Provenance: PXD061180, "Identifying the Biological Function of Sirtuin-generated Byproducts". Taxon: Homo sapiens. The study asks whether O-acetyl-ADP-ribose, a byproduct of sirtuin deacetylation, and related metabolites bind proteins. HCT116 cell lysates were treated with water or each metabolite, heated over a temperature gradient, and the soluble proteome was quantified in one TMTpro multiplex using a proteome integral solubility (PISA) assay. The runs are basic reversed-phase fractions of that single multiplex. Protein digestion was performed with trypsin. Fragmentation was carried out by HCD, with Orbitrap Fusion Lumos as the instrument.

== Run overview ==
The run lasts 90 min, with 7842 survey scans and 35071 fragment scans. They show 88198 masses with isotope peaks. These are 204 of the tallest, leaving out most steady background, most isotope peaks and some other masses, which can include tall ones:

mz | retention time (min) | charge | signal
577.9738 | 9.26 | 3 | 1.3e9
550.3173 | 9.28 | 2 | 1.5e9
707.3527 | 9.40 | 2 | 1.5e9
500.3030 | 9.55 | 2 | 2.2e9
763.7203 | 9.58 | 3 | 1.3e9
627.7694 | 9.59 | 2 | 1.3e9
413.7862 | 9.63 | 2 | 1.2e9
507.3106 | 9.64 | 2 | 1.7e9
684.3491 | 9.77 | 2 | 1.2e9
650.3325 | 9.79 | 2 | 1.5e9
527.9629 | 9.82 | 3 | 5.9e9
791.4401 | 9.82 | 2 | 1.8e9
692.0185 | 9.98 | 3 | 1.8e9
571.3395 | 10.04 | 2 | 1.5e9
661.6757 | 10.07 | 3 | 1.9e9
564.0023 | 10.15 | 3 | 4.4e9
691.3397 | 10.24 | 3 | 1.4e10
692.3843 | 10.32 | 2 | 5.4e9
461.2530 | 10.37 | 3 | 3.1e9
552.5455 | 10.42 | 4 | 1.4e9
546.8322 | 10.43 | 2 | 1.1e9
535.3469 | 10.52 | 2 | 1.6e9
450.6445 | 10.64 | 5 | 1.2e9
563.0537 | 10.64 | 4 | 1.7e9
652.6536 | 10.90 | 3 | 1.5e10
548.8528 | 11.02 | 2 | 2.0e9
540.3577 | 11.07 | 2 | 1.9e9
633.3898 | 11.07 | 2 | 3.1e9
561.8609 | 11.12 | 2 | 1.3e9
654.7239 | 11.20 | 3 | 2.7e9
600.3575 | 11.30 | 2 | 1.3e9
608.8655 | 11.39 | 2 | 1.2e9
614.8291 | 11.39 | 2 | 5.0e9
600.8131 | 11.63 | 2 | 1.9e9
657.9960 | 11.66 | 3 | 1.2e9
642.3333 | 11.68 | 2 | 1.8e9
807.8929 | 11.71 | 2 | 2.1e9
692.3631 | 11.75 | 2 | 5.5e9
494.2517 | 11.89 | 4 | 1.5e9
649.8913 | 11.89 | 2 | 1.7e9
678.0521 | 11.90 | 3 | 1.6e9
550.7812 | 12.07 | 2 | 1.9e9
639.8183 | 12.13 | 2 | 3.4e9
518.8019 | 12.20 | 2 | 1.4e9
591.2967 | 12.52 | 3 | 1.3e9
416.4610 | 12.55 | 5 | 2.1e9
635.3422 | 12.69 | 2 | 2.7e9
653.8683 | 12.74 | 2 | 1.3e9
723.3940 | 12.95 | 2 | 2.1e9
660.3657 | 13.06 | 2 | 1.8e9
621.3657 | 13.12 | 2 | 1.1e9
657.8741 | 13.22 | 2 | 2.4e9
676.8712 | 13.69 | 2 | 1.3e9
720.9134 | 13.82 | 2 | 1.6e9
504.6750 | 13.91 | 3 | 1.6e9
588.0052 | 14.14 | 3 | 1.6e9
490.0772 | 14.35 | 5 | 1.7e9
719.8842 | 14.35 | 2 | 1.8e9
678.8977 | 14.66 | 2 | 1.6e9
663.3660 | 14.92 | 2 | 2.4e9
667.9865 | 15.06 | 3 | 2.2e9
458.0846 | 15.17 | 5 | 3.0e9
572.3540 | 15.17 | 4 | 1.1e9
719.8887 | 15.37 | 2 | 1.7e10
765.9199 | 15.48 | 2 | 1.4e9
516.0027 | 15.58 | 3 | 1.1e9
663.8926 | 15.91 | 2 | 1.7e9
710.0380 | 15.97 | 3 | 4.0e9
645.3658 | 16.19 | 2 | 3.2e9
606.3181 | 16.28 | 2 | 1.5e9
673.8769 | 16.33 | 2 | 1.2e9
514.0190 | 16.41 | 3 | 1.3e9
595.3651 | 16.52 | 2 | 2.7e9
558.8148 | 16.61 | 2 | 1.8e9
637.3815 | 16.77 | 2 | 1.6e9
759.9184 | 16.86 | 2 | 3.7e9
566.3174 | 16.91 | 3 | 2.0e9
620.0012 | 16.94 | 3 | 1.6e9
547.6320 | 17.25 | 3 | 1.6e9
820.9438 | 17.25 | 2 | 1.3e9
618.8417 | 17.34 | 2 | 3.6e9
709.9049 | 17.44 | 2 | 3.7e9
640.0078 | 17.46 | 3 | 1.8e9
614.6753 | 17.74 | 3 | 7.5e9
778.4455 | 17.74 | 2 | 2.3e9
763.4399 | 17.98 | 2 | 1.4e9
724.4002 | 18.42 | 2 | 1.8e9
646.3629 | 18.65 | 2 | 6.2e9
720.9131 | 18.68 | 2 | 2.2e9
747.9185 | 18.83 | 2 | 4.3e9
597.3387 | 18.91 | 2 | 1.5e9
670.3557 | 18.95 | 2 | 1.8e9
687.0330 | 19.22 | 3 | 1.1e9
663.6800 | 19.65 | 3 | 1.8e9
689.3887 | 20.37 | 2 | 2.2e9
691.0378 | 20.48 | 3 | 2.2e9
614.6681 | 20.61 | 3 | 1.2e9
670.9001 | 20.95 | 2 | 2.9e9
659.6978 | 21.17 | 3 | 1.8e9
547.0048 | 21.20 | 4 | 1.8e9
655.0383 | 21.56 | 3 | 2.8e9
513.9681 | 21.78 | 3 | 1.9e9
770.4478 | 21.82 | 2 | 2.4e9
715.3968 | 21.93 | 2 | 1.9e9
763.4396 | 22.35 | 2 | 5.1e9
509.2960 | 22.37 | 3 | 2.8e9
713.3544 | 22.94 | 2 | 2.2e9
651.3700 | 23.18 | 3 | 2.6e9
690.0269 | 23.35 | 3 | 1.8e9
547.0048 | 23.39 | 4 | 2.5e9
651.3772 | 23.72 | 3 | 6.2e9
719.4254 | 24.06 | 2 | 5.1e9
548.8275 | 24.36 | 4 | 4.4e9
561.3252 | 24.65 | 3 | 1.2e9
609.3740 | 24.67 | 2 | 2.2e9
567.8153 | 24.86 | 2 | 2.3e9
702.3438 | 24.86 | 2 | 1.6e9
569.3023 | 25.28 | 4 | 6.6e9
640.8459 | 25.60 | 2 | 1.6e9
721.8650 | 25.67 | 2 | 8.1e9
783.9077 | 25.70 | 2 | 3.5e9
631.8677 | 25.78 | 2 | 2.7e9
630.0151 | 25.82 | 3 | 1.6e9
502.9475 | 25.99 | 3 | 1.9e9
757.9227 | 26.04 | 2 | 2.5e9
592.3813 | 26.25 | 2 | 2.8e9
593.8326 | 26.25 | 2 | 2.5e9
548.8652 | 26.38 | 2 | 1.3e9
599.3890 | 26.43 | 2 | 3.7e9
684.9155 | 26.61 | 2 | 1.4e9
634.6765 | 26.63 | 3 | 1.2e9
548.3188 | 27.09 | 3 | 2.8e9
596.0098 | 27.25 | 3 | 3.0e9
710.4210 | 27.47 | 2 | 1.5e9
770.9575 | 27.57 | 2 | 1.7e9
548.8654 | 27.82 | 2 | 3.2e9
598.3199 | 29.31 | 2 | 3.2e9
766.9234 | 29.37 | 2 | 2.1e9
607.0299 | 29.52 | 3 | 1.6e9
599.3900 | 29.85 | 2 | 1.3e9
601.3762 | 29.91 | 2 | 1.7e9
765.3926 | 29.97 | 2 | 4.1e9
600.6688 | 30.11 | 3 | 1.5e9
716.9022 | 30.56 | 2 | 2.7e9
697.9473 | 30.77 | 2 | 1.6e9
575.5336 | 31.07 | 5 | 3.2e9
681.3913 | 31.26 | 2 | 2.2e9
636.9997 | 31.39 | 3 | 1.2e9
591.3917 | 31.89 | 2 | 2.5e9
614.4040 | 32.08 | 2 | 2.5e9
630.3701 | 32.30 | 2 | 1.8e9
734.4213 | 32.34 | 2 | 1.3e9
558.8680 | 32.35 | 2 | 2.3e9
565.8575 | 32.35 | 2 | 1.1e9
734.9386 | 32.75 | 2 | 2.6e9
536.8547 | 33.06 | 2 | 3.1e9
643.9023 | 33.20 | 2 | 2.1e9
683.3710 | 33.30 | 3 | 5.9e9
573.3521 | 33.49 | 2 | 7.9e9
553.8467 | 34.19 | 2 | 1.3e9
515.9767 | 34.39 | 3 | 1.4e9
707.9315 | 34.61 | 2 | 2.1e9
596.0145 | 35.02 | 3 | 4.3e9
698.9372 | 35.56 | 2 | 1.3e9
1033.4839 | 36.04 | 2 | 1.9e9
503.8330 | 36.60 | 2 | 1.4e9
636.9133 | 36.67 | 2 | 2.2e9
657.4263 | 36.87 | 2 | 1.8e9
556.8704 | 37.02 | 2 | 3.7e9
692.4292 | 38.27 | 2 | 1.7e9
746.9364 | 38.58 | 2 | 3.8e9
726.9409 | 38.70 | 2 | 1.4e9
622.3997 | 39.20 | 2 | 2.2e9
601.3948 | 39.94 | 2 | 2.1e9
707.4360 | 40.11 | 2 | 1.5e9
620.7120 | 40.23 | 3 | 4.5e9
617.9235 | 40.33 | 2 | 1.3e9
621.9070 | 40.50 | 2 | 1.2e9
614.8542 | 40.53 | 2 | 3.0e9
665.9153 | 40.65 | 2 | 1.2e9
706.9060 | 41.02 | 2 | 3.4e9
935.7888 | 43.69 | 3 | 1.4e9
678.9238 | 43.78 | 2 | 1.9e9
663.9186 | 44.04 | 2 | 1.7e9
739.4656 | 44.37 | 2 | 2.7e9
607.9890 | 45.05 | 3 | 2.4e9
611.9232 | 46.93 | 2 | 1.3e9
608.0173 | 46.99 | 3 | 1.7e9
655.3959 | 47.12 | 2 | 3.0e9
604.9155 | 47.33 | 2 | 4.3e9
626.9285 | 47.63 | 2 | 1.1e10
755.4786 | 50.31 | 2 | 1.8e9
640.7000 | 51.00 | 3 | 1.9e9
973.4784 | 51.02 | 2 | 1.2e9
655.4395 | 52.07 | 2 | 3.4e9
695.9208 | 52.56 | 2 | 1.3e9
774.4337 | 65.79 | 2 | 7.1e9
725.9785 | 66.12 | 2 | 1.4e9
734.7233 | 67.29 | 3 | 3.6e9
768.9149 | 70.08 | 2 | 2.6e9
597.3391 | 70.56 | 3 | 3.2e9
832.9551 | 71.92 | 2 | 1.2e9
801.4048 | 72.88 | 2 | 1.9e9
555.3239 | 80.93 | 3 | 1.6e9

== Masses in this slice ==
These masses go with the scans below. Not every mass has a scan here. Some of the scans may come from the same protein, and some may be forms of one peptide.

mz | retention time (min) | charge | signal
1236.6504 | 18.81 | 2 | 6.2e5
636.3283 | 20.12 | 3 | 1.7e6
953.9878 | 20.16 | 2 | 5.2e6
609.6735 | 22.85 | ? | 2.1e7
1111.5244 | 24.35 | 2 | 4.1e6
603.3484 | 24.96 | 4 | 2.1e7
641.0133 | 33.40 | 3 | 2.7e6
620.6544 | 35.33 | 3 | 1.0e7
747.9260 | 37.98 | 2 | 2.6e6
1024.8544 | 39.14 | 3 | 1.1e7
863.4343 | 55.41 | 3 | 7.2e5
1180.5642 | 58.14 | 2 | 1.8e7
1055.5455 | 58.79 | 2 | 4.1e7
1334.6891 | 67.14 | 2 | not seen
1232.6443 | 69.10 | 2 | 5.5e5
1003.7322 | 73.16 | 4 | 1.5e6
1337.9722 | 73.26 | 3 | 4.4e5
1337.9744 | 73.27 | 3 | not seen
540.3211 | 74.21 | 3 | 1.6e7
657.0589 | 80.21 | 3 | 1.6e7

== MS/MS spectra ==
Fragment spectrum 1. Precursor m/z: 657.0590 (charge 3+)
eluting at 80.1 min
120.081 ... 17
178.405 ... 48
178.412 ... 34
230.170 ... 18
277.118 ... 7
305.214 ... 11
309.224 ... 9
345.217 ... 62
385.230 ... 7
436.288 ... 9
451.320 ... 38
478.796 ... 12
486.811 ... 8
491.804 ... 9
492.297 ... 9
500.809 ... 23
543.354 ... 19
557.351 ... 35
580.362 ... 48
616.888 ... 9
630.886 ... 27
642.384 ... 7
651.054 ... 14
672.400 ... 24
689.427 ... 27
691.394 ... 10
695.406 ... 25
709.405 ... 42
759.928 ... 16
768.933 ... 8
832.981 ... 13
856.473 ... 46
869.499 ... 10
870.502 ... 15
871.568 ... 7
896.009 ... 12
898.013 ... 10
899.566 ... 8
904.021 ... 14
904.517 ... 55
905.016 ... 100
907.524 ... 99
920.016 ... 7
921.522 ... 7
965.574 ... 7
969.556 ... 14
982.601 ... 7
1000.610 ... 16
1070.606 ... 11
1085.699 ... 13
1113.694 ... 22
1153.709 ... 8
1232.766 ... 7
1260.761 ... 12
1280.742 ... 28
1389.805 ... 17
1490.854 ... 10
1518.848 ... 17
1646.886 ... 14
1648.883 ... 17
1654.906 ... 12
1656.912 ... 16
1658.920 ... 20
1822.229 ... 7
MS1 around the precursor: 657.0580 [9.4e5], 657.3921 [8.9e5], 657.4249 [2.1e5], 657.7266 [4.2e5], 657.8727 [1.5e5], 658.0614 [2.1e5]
Best candidate: (+304.21)-IRDPLTLFEEK(+304.21)
Match probability: 99%
Ions assigned: {"imm F": 120.08, "internal FE": 277.12, "whole tag": 305.21, "b3 2+": 345.22, "b4-NH3 2+": 385.23, "y1": 451.32, "b6-H2O 2+": 491.80, "b6-NH3 2+": 492.30, "b6 2+": 500.81, "b7 2+": 557.35, "y2": 580.36, "b8 2+": 630.89, "precursor-H2O 3+": 651.05, "b3-NH3": 672.40, "b3": 689.43, "y3-H2O": 691.39, "b9 2+": 695.41, "y3": 709.41, "b10 2+": 759.93, "y4": 856.47, "a5": 871.57, "b5": 899.57, "y5": 969.56, "b6-H2O": 982.60, "b6": 1000.61, "y6": 1070.61, "a7": 1085.70, "b7": 1113.69, "a8": 1232.77, "b8": 1260.76, "y8": 1280.74, "b9": 1389.81, "a10": 1490.85, "b10": 1518.85}

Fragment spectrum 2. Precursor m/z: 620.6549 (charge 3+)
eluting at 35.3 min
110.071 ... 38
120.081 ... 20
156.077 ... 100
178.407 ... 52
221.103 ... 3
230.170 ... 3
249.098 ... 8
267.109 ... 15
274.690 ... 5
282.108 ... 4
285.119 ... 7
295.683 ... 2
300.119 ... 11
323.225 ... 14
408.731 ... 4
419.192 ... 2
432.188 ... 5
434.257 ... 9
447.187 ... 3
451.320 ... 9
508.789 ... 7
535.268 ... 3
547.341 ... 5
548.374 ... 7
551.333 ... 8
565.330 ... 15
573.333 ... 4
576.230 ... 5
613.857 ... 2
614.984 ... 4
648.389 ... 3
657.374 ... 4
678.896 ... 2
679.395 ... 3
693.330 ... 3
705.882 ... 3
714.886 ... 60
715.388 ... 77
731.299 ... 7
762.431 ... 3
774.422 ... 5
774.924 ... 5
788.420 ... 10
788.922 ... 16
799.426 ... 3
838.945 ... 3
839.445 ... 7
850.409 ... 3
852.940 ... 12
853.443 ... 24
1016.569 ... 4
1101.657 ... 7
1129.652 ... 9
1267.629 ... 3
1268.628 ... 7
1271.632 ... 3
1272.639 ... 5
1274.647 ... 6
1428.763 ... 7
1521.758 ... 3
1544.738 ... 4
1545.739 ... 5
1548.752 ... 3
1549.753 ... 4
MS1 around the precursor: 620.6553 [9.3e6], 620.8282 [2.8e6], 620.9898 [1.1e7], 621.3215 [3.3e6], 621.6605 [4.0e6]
Best candidate: (+304.21)-ERPEISLPSDFEH
Match probability: 99%
Ions assigned: {"imm H": 110.07, "imm F": 120.08, "y1": 156.08, "y2-H2O": 267.11, "internal PSD-H2O": 282.11, "y2": 285.12, "b2 2+": 295.68, "internal PSD": 300.12, "b4 2+": 408.73, "y3": 432.19, "b1": 434.26, "internal PSDF": 447.19, "b6 2+": 508.79, "b7 2+": 565.33, "b2-NH3": 573.33, "internal PSDFE": 576.23, "b8 2+": 613.86, "precursor-NH3 3+": 614.98, "b9 2+": 657.37, "b10-H2O 2+": 705.88, "b10 2+": 714.89, "b10 2+ iso1": 715.39, "y6": 731.30, "b11 2+": 788.42, "b11 2+ iso1": 788.92, "b4-NH3": 799.43, "b12 2+": 852.94, "b12 2+ iso1": 853.44, "b6": 1016.57, "a7": 1101.66, "b7": 1129.65, "b10": 1428.76}

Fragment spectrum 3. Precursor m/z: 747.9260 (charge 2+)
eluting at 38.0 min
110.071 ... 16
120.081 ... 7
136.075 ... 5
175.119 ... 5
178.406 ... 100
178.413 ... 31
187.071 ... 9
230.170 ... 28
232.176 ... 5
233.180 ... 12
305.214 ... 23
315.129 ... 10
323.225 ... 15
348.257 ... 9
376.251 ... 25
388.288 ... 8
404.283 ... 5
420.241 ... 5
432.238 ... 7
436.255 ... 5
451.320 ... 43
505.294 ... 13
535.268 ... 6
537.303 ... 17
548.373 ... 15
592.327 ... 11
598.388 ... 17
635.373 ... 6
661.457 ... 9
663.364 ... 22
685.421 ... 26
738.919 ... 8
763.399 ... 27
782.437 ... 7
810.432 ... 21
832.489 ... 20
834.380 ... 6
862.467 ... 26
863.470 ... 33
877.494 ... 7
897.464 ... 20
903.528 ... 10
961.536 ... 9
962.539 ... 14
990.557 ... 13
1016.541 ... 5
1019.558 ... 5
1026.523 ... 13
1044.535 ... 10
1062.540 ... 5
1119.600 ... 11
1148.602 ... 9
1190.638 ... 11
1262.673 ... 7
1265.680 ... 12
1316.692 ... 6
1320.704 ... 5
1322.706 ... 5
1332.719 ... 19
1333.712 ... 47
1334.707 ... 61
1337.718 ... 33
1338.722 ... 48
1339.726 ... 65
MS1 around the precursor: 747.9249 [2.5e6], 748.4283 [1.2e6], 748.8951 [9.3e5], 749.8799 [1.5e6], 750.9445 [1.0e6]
Best candidate: (+304.21)-AESAFSFK(+304.21)
Match probability: 99%
Ions assigned: {"imm F": 120.08, "whole tag": 305.21, "a1": 348.26, "b1": 376.25, "y1": 451.32, "b2": 505.29, "b3": 592.33, "y2": 598.39, "a4": 635.37, "b4": 663.36, "y3": 685.42, "precursor-H2O 2+": 738.92, "a5": 782.44, "b5": 810.43, "y4": 832.49, "b6": 897.46, "y5": 903.53, "y6": 990.56, "a7": 1016.54, "b7-H2O": 1026.52, "b7": 1044.54, "y7": 1119.60}

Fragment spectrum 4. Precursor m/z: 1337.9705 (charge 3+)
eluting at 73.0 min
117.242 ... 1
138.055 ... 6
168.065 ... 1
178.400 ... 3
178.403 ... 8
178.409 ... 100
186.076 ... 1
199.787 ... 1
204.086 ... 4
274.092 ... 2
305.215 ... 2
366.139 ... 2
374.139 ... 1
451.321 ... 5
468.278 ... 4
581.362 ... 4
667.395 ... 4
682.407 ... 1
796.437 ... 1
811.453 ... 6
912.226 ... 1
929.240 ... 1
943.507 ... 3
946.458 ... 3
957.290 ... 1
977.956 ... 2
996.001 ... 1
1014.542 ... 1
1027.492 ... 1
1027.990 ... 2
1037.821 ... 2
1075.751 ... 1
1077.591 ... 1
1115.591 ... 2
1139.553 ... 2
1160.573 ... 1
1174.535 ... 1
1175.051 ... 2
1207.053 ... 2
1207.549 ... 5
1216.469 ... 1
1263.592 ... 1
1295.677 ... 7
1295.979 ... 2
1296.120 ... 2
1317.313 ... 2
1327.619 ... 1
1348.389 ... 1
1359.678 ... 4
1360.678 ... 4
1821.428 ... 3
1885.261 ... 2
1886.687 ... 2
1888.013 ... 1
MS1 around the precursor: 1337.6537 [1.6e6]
Best candidate: (+304.21)-YITEPEM(+15.99)VFEEHEVNEDIQPM(+15.99)TAFESEK(+304.21)
Match probability: 90%
Ions assigned: {"whole tag": 305.22, "y1": 451.32, "b1": 468.28, "b2": 581.36, "y3": 667.40, "b3": 682.41, "y4": 796.44, "b4": 811.45, "y5": 943.51, "b13 2+": 977.96, "y6": 1014.54, "b14 2+": 1027.49, "b14 2+ iso1": 1027.99, "y7": 1115.59, "y9-CH4SO": 1295.68, "y9": 1359.68, "y9 iso1": 1360.68}

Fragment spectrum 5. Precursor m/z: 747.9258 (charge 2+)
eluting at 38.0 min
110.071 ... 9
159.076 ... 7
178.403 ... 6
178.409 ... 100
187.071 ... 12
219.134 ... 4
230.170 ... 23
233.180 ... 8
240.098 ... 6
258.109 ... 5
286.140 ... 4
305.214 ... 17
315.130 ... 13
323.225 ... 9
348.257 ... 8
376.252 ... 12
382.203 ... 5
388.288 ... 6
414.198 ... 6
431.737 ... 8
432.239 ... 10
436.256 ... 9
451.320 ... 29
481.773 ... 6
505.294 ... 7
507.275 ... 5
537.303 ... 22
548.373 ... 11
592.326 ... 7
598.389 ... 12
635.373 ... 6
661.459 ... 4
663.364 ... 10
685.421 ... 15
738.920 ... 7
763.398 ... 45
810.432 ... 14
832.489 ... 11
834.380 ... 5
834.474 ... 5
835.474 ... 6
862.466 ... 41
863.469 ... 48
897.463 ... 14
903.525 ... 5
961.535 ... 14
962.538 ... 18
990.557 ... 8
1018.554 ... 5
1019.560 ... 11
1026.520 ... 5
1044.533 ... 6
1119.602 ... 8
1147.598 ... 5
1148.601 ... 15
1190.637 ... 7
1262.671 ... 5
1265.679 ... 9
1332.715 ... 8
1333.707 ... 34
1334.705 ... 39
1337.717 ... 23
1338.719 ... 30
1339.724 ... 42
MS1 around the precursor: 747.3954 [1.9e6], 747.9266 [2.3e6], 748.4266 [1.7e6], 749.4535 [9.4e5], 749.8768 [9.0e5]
Same precursor as scan 3 and at about the same time. The peaks in common include scan 3's b7, y1, y2, y3, y4, y5, y6 and y7.
Best candidate: (+304.21)-AESAFSFK(+304.21)
Match probability: 99%
Ions assigned: {"whole tag": 305.21, "a1": 348.26, "b1": 376.25, "y1": 451.32, "b2": 505.29, "b3": 592.33, "y2": 598.39, "a4": 635.37, "b4": 663.36, "y3": 685.42, "precursor-H2O 2+": 738.92, "b5": 810.43, "y4": 832.49, "b6": 897.46, "y5": 903.53, "y6": 990.56, "b7-H2O": 1026.52, "b7": 1044.53, "y7": 1119.60}

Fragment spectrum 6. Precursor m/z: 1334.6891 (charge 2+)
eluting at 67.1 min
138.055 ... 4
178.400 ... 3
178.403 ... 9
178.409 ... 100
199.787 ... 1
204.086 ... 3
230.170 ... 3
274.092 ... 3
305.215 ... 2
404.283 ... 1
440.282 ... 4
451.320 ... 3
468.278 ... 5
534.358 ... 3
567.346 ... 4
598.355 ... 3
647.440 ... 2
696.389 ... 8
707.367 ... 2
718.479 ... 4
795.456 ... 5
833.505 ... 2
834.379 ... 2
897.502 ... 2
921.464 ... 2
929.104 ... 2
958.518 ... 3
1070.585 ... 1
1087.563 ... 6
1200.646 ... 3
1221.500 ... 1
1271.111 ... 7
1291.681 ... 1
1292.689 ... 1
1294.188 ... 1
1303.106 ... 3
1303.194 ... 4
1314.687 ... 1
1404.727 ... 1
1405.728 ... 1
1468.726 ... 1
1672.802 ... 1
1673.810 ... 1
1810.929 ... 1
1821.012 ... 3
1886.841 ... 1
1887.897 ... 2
Best candidate: (+304.21)-YVEVYEINNEDVDALM(+15.99)K(+304.21)
Match probability: 99%
Ions assigned: {"whole tag": 305.22, "a1": 440.28, "y1": 451.32, "b1": 468.28, "y2-CH4SO": 534.36, "b2": 567.35, "y2": 598.36, "y3-CH4SO": 647.44, "b3": 696.39, "y4-CH4SO": 718.48, "b4": 795.46, "y5-CH4SO": 833.51, "y5": 897.50, "b5": 958.52, "b6": 1087.56, "b7": 1200.65, "b8": 1314.69, "y10-CH4SO": 1404.73, "y10-CH4SO iso1": 1405.73, "y10": 1468.73, "b11": 1672.80, "b11 iso1": 1673.81}

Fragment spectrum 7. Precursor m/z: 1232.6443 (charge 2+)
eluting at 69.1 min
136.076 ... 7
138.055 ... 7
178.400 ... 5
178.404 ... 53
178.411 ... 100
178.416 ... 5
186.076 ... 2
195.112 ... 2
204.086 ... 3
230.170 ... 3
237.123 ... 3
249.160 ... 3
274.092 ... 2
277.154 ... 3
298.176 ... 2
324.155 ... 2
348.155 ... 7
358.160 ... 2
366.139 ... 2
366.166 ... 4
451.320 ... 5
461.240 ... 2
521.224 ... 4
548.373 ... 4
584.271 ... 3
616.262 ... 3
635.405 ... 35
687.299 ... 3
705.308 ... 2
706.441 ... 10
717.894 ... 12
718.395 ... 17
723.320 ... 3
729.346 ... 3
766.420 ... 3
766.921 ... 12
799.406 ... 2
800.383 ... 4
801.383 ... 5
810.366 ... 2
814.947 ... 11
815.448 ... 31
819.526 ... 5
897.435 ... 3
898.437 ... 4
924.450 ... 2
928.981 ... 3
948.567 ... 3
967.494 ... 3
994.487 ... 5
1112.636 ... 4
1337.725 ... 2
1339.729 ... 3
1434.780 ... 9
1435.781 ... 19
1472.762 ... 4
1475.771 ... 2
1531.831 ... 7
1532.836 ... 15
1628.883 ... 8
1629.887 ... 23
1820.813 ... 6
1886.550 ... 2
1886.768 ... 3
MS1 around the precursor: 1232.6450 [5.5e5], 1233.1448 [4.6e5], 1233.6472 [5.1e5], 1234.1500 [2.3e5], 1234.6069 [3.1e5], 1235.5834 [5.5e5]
Best candidate: TTYLEDLPPPPEYELAPSK(+304.21)
Match probability: 98%
Ions assigned: {"imm Y": 136.08, "internal PPE": 324.16, "b3-H2O": 348.16, "internal LED": 358.16, "b3": 366.17, "y1": 451.32, "b4-H2O": 461.24, "internal YLED": 521.22, "internal PPPEY": 584.27, "internal PPEYE": 616.26, "y3": 635.41, "b6-H2O": 705.31, "y4": 706.44, "y10 2+": 717.89, "y10 2+ iso1": 718.40, "b6": 723.32, "internal PPEYEL": 729.35, "y11 2+": 766.42, "y12 2+": 814.95, "y5": 819.53, "y6": 948.57, "y9": 1337.73, "y10": 1434.78, "y11": 1531.83, "y12": 1628.88}

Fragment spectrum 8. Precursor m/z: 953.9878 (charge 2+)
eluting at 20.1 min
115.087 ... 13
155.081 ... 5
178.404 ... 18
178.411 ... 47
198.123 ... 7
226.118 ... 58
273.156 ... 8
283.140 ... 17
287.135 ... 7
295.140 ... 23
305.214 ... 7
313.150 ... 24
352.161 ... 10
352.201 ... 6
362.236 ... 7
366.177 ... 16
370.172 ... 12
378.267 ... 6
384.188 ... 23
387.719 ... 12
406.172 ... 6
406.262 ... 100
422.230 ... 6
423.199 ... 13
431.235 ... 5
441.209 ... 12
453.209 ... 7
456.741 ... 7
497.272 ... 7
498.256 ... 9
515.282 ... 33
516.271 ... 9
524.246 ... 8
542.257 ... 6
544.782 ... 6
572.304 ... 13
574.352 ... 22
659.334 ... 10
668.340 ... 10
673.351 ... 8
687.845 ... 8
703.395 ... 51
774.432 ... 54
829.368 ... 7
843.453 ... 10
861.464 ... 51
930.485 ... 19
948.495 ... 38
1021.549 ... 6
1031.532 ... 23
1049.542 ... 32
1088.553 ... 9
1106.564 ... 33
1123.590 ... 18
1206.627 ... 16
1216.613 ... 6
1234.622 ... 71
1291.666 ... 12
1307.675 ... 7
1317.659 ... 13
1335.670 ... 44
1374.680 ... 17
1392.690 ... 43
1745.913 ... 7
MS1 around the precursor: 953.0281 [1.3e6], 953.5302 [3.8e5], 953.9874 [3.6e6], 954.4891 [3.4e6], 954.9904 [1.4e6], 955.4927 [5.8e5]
Best candidate: (+304.21)-TPAEASSTGQTGPQSAL
Match probability: 99%
Ions assigned: {"internal GP": 155.08, "internal PQ-CO": 198.12, "internal PQ": 226.12, "internal GPQ": 283.14, "internal TGQ": 287.14, "internal PQS-H2O": 295.14, "whole tag": 305.21, "internal PQS": 313.15, "internal GPQS": 370.17, "a1": 378.27, "internal QTGP": 384.19, "b1": 406.26, "y5-H2O": 497.27, "y5-NH3": 498.26, "y5": 515.28, "y6": 572.30, "b3": 574.35, "y7": 673.35, "b4": 703.40, "b5": 774.43, "b6-H2O": 843.45, "b6": 861.46, "b7-H2O": 930.49, "b7": 948.50, "a8": 1021.55, "b8-H2O": 1031.53, "b8": 1049.54, "b9-H2O": 1088.55, "b9": 1106.56, "a10": 1206.63, "b10-H2O": 1216.61, "b10": 1234.62, "a11": 1307.68, "b11-H2O": 1317.66, "b11": 1335.67, "b12-H2O": 1374.68, "b12": 1392.69}

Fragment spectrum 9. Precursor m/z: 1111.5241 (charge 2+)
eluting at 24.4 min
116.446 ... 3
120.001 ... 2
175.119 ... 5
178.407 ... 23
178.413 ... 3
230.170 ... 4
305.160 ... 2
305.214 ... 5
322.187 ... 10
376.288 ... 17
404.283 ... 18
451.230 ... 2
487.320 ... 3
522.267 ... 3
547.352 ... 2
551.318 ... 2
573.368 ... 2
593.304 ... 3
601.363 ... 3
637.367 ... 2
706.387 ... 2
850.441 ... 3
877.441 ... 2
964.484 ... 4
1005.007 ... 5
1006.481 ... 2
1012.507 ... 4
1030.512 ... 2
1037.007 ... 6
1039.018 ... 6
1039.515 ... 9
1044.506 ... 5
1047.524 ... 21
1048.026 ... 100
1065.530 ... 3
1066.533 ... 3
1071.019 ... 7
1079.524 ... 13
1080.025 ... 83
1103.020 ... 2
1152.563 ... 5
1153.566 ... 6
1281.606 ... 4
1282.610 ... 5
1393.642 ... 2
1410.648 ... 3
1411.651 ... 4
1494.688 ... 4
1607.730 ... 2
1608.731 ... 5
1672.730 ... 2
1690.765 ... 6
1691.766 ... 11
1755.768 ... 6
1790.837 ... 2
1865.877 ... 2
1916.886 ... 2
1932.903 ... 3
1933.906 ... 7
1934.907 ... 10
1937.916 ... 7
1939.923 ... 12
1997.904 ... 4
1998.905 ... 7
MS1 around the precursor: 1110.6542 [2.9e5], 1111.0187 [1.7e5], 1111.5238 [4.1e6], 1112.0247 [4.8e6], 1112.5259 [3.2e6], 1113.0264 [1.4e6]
Best candidate: (+304.21)-VM(+15.99)NM(+15.99)EESTNGSLAAEFR
Match probability: 99%
Ions assigned: {"y1": 175.12, "y2-NH3": 305.16, "whole tag": 305.21, "y2": 322.19, "a1": 376.29, "b1": 404.28, "y3": 451.23, "b2-CH4SO": 487.32, "y4": 522.27, "b2": 551.32, "y5": 593.30, "b3-CH4SO": 601.36, "a3": 637.37, "y6": 706.39, "y8": 850.44, "b5-CH4SO": 877.44, "y9": 964.48, "b6-CH4SO": 1006.48, "y10-H2O": 1047.52, "y10": 1065.53, "y10 iso1": 1066.53, "precursor-CH4SO 2+": 1079.52, "y11": 1152.56, "y11 iso1": 1153.57, "y12": 1281.61, "y12 iso1": 1282.61, "y13": 1410.65, "y13 iso1": 1411.65, "y15-CH4SO": 1607.73}

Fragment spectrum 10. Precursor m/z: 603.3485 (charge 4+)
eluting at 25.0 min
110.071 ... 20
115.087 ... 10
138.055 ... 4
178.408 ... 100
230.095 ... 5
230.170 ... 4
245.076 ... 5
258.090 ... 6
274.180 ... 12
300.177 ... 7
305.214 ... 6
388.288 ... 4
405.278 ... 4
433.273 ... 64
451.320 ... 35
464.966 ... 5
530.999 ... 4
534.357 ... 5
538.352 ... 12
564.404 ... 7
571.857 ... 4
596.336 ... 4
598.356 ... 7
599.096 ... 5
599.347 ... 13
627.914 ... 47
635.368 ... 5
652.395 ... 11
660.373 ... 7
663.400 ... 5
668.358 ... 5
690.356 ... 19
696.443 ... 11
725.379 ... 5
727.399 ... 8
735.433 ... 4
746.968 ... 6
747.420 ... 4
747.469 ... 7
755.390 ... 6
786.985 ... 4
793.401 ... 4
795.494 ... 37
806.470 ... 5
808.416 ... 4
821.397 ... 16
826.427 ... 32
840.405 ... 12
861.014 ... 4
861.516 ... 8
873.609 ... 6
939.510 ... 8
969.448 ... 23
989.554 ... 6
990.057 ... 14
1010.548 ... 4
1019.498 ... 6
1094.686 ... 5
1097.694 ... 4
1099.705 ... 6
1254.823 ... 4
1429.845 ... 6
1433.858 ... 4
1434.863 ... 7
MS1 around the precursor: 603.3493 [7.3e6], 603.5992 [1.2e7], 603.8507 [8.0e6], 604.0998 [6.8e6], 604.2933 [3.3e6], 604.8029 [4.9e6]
Best candidate: (+304.21)-QPC(+57.02)MPTHPQRPLVLK(+304.21)
Match probability: 99%
Ions assigned: {"imm H": 110.07, "internal PC(+57.02)-CO": 230.10, "internal PC(+57.02)": 258.09, "whole tag": 305.21, "a1": 405.28, "b1": 433.27, "y1": 451.32, "y2": 564.40, "precursor-NH3 4+": 599.10, "precursor-NH3 4+ iso1": 599.35, "y8 2+": 627.91, "b3": 690.36, "y9 2+": 696.44, "y10 2+": 746.97, "y10 2+ iso1": 747.47, "y11-NH3 2+": 786.99, "a4": 793.40, "y11 2+": 795.49, "b4": 821.40, "y12 2+": 861.01, "y12 2+ iso1": 861.52, "y5": 873.61, "y14 2+": 989.55, "b6": 1019.50, "y8": 1254.82}

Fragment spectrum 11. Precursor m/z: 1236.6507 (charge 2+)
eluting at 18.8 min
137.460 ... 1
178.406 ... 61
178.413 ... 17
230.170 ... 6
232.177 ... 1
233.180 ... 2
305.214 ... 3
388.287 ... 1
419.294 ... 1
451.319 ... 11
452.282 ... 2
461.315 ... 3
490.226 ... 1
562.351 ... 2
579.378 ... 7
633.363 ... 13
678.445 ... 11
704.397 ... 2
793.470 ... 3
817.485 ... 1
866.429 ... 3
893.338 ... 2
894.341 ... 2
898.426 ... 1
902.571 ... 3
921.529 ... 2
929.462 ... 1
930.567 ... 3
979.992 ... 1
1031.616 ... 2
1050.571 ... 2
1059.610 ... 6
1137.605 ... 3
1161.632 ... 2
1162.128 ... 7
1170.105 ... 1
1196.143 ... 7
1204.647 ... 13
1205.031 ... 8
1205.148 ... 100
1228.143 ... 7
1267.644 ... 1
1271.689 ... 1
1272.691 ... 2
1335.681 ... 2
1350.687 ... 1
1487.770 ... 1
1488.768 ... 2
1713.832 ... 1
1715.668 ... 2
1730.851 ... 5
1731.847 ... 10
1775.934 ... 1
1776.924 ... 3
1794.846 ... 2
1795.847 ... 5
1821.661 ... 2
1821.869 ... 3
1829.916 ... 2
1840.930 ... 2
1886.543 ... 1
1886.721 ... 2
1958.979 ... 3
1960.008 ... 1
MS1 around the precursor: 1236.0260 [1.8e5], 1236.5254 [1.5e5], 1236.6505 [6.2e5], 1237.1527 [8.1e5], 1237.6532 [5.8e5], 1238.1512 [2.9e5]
Best candidate: (+304.21)-RGDALIEM(+15.99)ESEQDVQK(+304.21)
Match probability: 99%
Ions assigned: {"whole tag": 305.21, "y1": 451.32, "b1": 461.32, "y2-NH3": 562.35, "y2": 579.38, "b3": 633.36, "y3": 678.45, "b4": 704.40, "y4": 793.47, "b5": 817.49, "a6": 902.57, "y5": 921.53, "b6": 930.57, "a7": 1031.62, "y6": 1050.57, "b7": 1059.61, "y7": 1137.61, "precursor-CH4SO 2+": 1204.65, "precursor-NH3 2+": 1228.14, "b9-CH4SO": 1271.69, "b9": 1335.68, "b11-CH4SO": 1487.77, "b11-CH4SO iso1": 1488.77, "b13-CH4SO": 1730.85, "b13-CH4SO iso1": 1731.85, "y13-CH4SO": 1775.93, "b13": 1794.85, "b13 iso1": 1795.85, "b14-CH4SO": 1829.92}

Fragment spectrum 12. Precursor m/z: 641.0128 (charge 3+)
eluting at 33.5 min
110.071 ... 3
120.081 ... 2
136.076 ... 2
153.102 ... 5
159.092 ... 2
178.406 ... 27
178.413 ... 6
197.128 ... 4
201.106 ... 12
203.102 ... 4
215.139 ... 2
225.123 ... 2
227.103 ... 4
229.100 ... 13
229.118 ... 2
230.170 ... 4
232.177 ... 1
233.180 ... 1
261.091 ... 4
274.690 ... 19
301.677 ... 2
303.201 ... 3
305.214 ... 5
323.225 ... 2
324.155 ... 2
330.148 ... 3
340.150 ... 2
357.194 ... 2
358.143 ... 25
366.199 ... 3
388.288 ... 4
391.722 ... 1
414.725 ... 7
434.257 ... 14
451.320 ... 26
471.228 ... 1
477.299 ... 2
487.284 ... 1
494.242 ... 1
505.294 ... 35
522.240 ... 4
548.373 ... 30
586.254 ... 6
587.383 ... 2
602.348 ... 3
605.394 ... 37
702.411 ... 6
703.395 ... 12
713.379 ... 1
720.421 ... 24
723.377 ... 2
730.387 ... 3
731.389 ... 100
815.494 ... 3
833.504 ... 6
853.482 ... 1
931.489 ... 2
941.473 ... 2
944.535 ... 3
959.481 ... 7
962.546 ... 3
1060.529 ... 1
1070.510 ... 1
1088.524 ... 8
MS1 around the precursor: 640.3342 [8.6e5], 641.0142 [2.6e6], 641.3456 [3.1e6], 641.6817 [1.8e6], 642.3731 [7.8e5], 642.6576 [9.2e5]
Best candidate: (+304.21)-EAPEPMELDGPK(+304.21)
Match probability: 99%
Ions assigned: {"internal PM-CO": 201.11, "internal PE": 227.10, "internal PM": 229.10, "internal LD": 229.12, "internal ME": 261.09, "y2 2+": 274.69, "y3 2+": 303.20, "whole tag": 305.21, "internal PEP": 324.16, "internal EPM": 358.14, "b1": 434.26, "y1": 451.32, "internal PMEL": 471.23, "a2": 477.30, "b2-H2O": 487.28, "b2": 505.29, "y2": 548.37, "internal PMELD": 586.25, "y3-H2O": 587.38, "b3": 602.35, "y3": 605.39, "y4-H2O": 702.41, "y4-NH3": 703.40, "b4-H2O": 713.38, "y4": 720.42, "b4": 731.39, "y5-H2O": 815.49, "y5": 833.50, "a6": 931.49, "b6-H2O": 941.47, "y6-H2O": 944.54, "b6": 959.48, "y6": 962.55, "a7": 1060.53, "b7-H2O": 1070.51, "b7": 1088.52}

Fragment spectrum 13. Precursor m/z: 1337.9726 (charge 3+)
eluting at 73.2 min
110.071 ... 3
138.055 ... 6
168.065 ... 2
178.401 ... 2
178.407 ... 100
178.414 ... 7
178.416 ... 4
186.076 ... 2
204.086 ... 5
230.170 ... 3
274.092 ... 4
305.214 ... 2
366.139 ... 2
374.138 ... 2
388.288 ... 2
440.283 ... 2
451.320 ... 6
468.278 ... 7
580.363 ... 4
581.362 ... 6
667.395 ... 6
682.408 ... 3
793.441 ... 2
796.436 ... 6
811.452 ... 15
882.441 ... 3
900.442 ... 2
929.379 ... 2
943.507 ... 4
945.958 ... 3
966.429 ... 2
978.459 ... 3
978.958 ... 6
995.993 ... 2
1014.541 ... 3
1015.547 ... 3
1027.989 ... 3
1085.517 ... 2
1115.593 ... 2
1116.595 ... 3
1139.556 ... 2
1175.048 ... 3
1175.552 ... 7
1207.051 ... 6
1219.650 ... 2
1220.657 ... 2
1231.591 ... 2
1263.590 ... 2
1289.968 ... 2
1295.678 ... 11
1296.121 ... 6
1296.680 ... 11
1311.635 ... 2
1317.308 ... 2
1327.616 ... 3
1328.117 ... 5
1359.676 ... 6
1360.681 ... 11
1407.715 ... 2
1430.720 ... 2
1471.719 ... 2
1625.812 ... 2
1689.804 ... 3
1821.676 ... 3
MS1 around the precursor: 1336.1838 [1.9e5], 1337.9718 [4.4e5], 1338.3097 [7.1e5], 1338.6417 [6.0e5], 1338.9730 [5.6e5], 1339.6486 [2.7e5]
The same precursor as scan 4 and at about the same time. Shared peaks include that scan's b4, y1, y3, y4, y5, y6, y7 and y9.
Best candidate: (+304.21)-YITEPEM(+15.99)VFEEHEVNEDIQPM(+15.99)TAFESEK(+304.21)
Match probability: 90%
Ions assigned: {"imm H": 110.07, "whole tag": 305.21, "internal PEM(+15.99)": 374.14, "a1": 440.28, "y1": 451.32, "b1": 468.28, "y2": 580.36, "b2": 581.36, "y3": 667.40, "b3": 682.41, "b4-H2O": 793.44, "y4": 796.44, "b4": 811.45, "y5": 943.51, "y6": 1014.54, "y6 iso1": 1015.55, "y16-NH3 2+": 1085.52, "y7": 1115.59, "y7 iso1": 1116.60, "b8-CH4SO": 1219.65, "b8-CH4SO iso1": 1220.66, "y9-CH4SO": 1295.68, "y9-CH4SO iso1": 1296.68, "y9": 1359.68, "b9": 1430.72}

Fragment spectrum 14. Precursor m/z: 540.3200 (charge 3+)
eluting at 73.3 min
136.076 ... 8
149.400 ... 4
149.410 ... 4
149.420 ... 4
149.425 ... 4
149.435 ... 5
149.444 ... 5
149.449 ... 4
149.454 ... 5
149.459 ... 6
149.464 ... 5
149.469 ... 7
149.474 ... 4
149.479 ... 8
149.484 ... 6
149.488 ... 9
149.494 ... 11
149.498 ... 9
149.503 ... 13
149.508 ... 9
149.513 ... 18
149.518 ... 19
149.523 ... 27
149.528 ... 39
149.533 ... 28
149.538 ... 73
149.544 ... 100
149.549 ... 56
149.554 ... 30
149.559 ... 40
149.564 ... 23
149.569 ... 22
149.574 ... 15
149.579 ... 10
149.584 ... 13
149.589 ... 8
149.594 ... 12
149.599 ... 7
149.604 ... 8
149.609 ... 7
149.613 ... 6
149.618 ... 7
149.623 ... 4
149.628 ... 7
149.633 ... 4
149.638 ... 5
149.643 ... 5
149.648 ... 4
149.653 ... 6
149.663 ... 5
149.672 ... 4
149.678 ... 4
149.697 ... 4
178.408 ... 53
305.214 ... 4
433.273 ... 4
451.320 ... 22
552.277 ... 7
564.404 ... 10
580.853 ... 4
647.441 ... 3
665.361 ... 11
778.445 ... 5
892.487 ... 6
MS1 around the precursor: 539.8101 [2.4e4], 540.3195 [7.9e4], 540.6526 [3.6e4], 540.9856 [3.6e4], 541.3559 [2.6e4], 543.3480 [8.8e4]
Best candidate: (+304.21)-C(+57.02)SILNYLK(+304.21)
Match probability: 75%
Other contenders: another sequence or form 25%
Ions assigned: {"imm Y": 136.08, "whole tag": 305.21, "y1": 451.32, "b2": 552.28, "y2": 564.40, "b3": 665.36, "b4": 778.45, "b5": 892.49}

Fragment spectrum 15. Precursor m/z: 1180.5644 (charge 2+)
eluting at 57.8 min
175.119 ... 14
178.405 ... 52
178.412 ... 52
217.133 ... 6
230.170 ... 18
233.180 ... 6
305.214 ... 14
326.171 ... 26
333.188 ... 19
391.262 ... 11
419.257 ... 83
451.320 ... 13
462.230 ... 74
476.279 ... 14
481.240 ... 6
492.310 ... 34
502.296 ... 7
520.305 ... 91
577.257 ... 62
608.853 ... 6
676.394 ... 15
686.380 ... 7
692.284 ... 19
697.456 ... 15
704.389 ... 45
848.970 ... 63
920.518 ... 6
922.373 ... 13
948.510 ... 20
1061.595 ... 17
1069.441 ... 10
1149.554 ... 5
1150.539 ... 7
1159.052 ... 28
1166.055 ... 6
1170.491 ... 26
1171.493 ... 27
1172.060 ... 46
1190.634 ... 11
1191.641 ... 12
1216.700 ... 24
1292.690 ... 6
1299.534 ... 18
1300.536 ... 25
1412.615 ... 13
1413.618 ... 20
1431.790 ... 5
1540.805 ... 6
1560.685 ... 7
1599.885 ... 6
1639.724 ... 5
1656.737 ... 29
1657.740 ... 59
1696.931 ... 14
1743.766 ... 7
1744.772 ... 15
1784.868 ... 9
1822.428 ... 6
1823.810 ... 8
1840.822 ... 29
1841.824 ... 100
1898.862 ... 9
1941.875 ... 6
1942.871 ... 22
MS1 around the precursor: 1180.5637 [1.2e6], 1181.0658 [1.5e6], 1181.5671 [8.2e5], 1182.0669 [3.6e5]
Best candidate: (+304.21)-NTPSPFIETFTEDDEASR
Match probability: 99%
Ions assigned: {"y1": 175.12, "whole tag": 305.21, "y3": 333.19, "a1": 391.26, "b1": 419.26, "y4": 462.23, "a2": 492.31, "b2-H2O": 502.30, "b2": 520.31, "y5": 577.26, "a4": 676.39, "b4-H2O": 686.38, "y6": 692.28, "b4": 704.39, "a6": 920.52, "y8": 922.37, "b6": 948.51, "b7": 1061.60, "y9": 1069.44, "y10": 1170.49, "y10 iso1": 1171.49, "precursor-NH3 2+": 1172.06, "b8": 1190.63, "b8 iso1": 1191.64, "y11": 1299.53, "y11 iso1": 1300.54, "y12": 1412.62, "y12 iso1": 1413.62, "y14-NH3": 1639.72, "y14": 1656.74, "y15": 1743.77, "y16-NH3": 1823.81, "y16": 1840.82, "y17": 1941.88}

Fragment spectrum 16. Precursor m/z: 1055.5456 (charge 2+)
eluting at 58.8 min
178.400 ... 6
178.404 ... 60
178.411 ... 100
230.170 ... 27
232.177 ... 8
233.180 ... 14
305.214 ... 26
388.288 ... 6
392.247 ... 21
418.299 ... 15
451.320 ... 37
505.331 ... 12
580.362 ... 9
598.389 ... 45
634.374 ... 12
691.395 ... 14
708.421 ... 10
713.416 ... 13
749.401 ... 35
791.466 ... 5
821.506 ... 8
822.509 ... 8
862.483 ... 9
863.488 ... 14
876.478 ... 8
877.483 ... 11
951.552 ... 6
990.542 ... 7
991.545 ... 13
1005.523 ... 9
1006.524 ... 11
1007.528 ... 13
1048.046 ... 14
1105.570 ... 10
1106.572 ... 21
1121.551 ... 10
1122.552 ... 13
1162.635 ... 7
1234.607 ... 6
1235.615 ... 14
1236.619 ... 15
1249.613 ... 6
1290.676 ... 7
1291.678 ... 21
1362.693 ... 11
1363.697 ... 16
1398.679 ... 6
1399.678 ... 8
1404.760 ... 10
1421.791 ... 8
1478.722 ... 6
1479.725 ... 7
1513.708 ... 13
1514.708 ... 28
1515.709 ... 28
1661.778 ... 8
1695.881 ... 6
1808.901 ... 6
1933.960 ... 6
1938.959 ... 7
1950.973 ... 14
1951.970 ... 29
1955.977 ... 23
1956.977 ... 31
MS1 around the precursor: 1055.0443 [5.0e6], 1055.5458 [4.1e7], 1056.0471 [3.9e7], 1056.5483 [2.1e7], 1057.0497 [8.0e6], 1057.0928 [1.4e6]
Best candidate: (+304.21)-SLEDLQDEYDFK(+304.21)
Match probability: 99%
Ions assigned: {"whole tag": 305.21, "b1": 392.25, "y1": 451.32, "b2": 505.33, "y2": 598.39, "b3": 634.37, "y3": 713.42, "b4": 749.40, "b5": 862.48, "y4": 876.48, "b6": 990.54, "y5": 1005.52, "y5 iso1": 1006.52, "y5 iso2": 1007.53, "b7": 1105.57, "b8": 1234.61}

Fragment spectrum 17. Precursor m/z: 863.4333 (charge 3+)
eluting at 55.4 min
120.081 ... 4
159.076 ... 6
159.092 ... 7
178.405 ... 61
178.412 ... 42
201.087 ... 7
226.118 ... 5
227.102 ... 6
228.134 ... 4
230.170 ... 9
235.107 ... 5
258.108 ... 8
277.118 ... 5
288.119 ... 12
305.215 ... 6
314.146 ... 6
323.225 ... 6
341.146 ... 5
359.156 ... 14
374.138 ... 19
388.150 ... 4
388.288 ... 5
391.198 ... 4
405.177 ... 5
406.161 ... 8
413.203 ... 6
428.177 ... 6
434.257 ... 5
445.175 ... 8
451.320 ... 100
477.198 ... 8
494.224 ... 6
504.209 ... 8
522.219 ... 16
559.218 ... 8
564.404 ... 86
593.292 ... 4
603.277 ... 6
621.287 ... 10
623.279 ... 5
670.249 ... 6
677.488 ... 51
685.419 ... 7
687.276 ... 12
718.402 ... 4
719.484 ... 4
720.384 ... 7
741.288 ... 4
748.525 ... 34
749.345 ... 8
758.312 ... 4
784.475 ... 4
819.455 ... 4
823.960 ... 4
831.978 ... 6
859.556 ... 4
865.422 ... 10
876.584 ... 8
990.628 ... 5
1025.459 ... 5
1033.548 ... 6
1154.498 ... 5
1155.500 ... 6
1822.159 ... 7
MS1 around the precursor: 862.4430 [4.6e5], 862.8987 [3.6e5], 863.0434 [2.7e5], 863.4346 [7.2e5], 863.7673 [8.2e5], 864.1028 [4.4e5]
Best candidate: TGEAYVQFEEPEM(+15.99)ANQALLK(+304.21)
Match probability: 98%
Ions assigned: {"imm F": 120.08, "b2": 159.08, "internal EA": 201.09, "internal EP": 227.10, "internal VQ": 228.13, "internal AY": 235.11, "internal GEA": 258.11, "internal FE": 277.12, "b3": 288.12, "whole tag": 305.22, "internal ANQ": 314.15, "b4-H2O": 341.15, "b4": 359.16, "internal PEM(+15.99)": 374.14, "internal FEE-H2O": 388.15, "internal YVQ": 391.20, "internal QFE": 405.18, "internal FEE": 406.16, "internal PEM(+15.99)A": 445.18, "y1": 451.32, "a5": 494.22, "b5-H2O": 504.21, "b5": 522.22, "internal PEM(+15.99)AN": 559.22, "y2": 564.40, "a6": 593.29, "b6-H2O": 603.28, "b6": 621.29, "y3": 677.49, "internal PEM(+15.99)ANQ": 687.28, "y4": 748.53, "b7": 749.35, "y5-NH3": 859.56, "y5": 876.58, "y6": 990.63, "b9": 1025.46, "b10": 1154.50, "b10 iso1": 1155.50}

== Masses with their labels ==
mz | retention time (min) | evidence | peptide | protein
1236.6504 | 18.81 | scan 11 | (+304.21)-RGDALIEM(+15.99)ESEQDVQK(+304.21) | GRSF1
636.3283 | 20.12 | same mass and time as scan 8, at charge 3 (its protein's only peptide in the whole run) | (+304.21)-TPAEASSTGQTGPQSAL | MRPS18B (rests on one peptide)
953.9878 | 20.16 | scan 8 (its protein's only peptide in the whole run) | (+304.21)-TPAEASSTGQTGPQSAL | MRPS18B (rests on one peptide)
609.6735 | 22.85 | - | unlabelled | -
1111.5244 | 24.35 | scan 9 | (+304.21)-VM(+15.99)NM(+15.99)EESTNGSLAAEFR | STAT1
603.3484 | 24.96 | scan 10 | (+304.21)-QPC(+57.02)MPTHPQRPLVLK(+304.21) | STAT1 (or a close relative)
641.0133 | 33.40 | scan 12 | (+304.21)-EAPEPMELDGPK(+304.21) | STAT1
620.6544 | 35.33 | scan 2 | (+304.21)-ERPEISLPSDFEH | PAK1 (or a close relative)
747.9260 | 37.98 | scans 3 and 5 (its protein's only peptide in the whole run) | (+304.21)-AESAFSFK(+304.21) | COPS8 (rests on one peptide)
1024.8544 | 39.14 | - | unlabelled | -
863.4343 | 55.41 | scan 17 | TGEAYVQFEEPEM(+15.99)ANQALLK(+304.21) | GRSF1
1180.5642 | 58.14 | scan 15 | (+304.21)-NTPSPFIETFTEDDEASR | GCLC
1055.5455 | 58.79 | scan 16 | (+304.21)-SLEDLQDEYDFK(+304.21) | STAT1
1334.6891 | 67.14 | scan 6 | (+304.21)-YVEVYEINNEDVDALM(+15.99)K(+304.21) | GRSF1
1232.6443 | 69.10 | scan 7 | TTYLEDLPPPPEYELAPSK(+304.21) | GRSF1
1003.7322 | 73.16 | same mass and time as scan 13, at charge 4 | (+304.21)-YITEPEM(+15.99)VFEEHEVNEDIQPM(+15.99)TAFESEK(+304.21) | GRSF1
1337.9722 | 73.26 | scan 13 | (+304.21)-YITEPEM(+15.99)VFEEHEVNEDIQPM(+15.99)TAFESEK(+304.21) | GRSF1
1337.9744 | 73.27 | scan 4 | (+304.21)-YITEPEM(+15.99)VFEEHEVNEDIQPM(+15.99)TAFESEK(+304.21) | GRSF1
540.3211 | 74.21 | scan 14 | (+304.21)-C(+57.02)SILNYLK(+304.21) (uncertain) | GCLC, if the peptide is right
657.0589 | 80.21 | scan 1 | (+304.21)-IRDPLTLFEEK(+304.21) | GCLC

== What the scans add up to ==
- Scans 1 and 15: 2 peptides of Glutamate--cysteine ligase catalytic subunit (GCLC, P48506). These scans cover residues 212-229 and 376-386 of its 637 residues. Scan 14 may belong here too.
- Scans 4, 6, 7, 11, 13 and 17: 5 peptides of G-rich sequence factor 1 (GRSF1, Q12849). These scans cover residues 123-141, 193-208, 221-237, 290-309 and 349-376 of its 480 residues.
- Scans 9, 10, 12 and 16: 4 peptides of Signal transducer and activator of transcription 1-alpha/beta (STAT1, P42224). These scans cover residues 162-173, 322-336, 389-405 and 686-697 of its 750 residues. 1 of the peptides could also come from a close relative.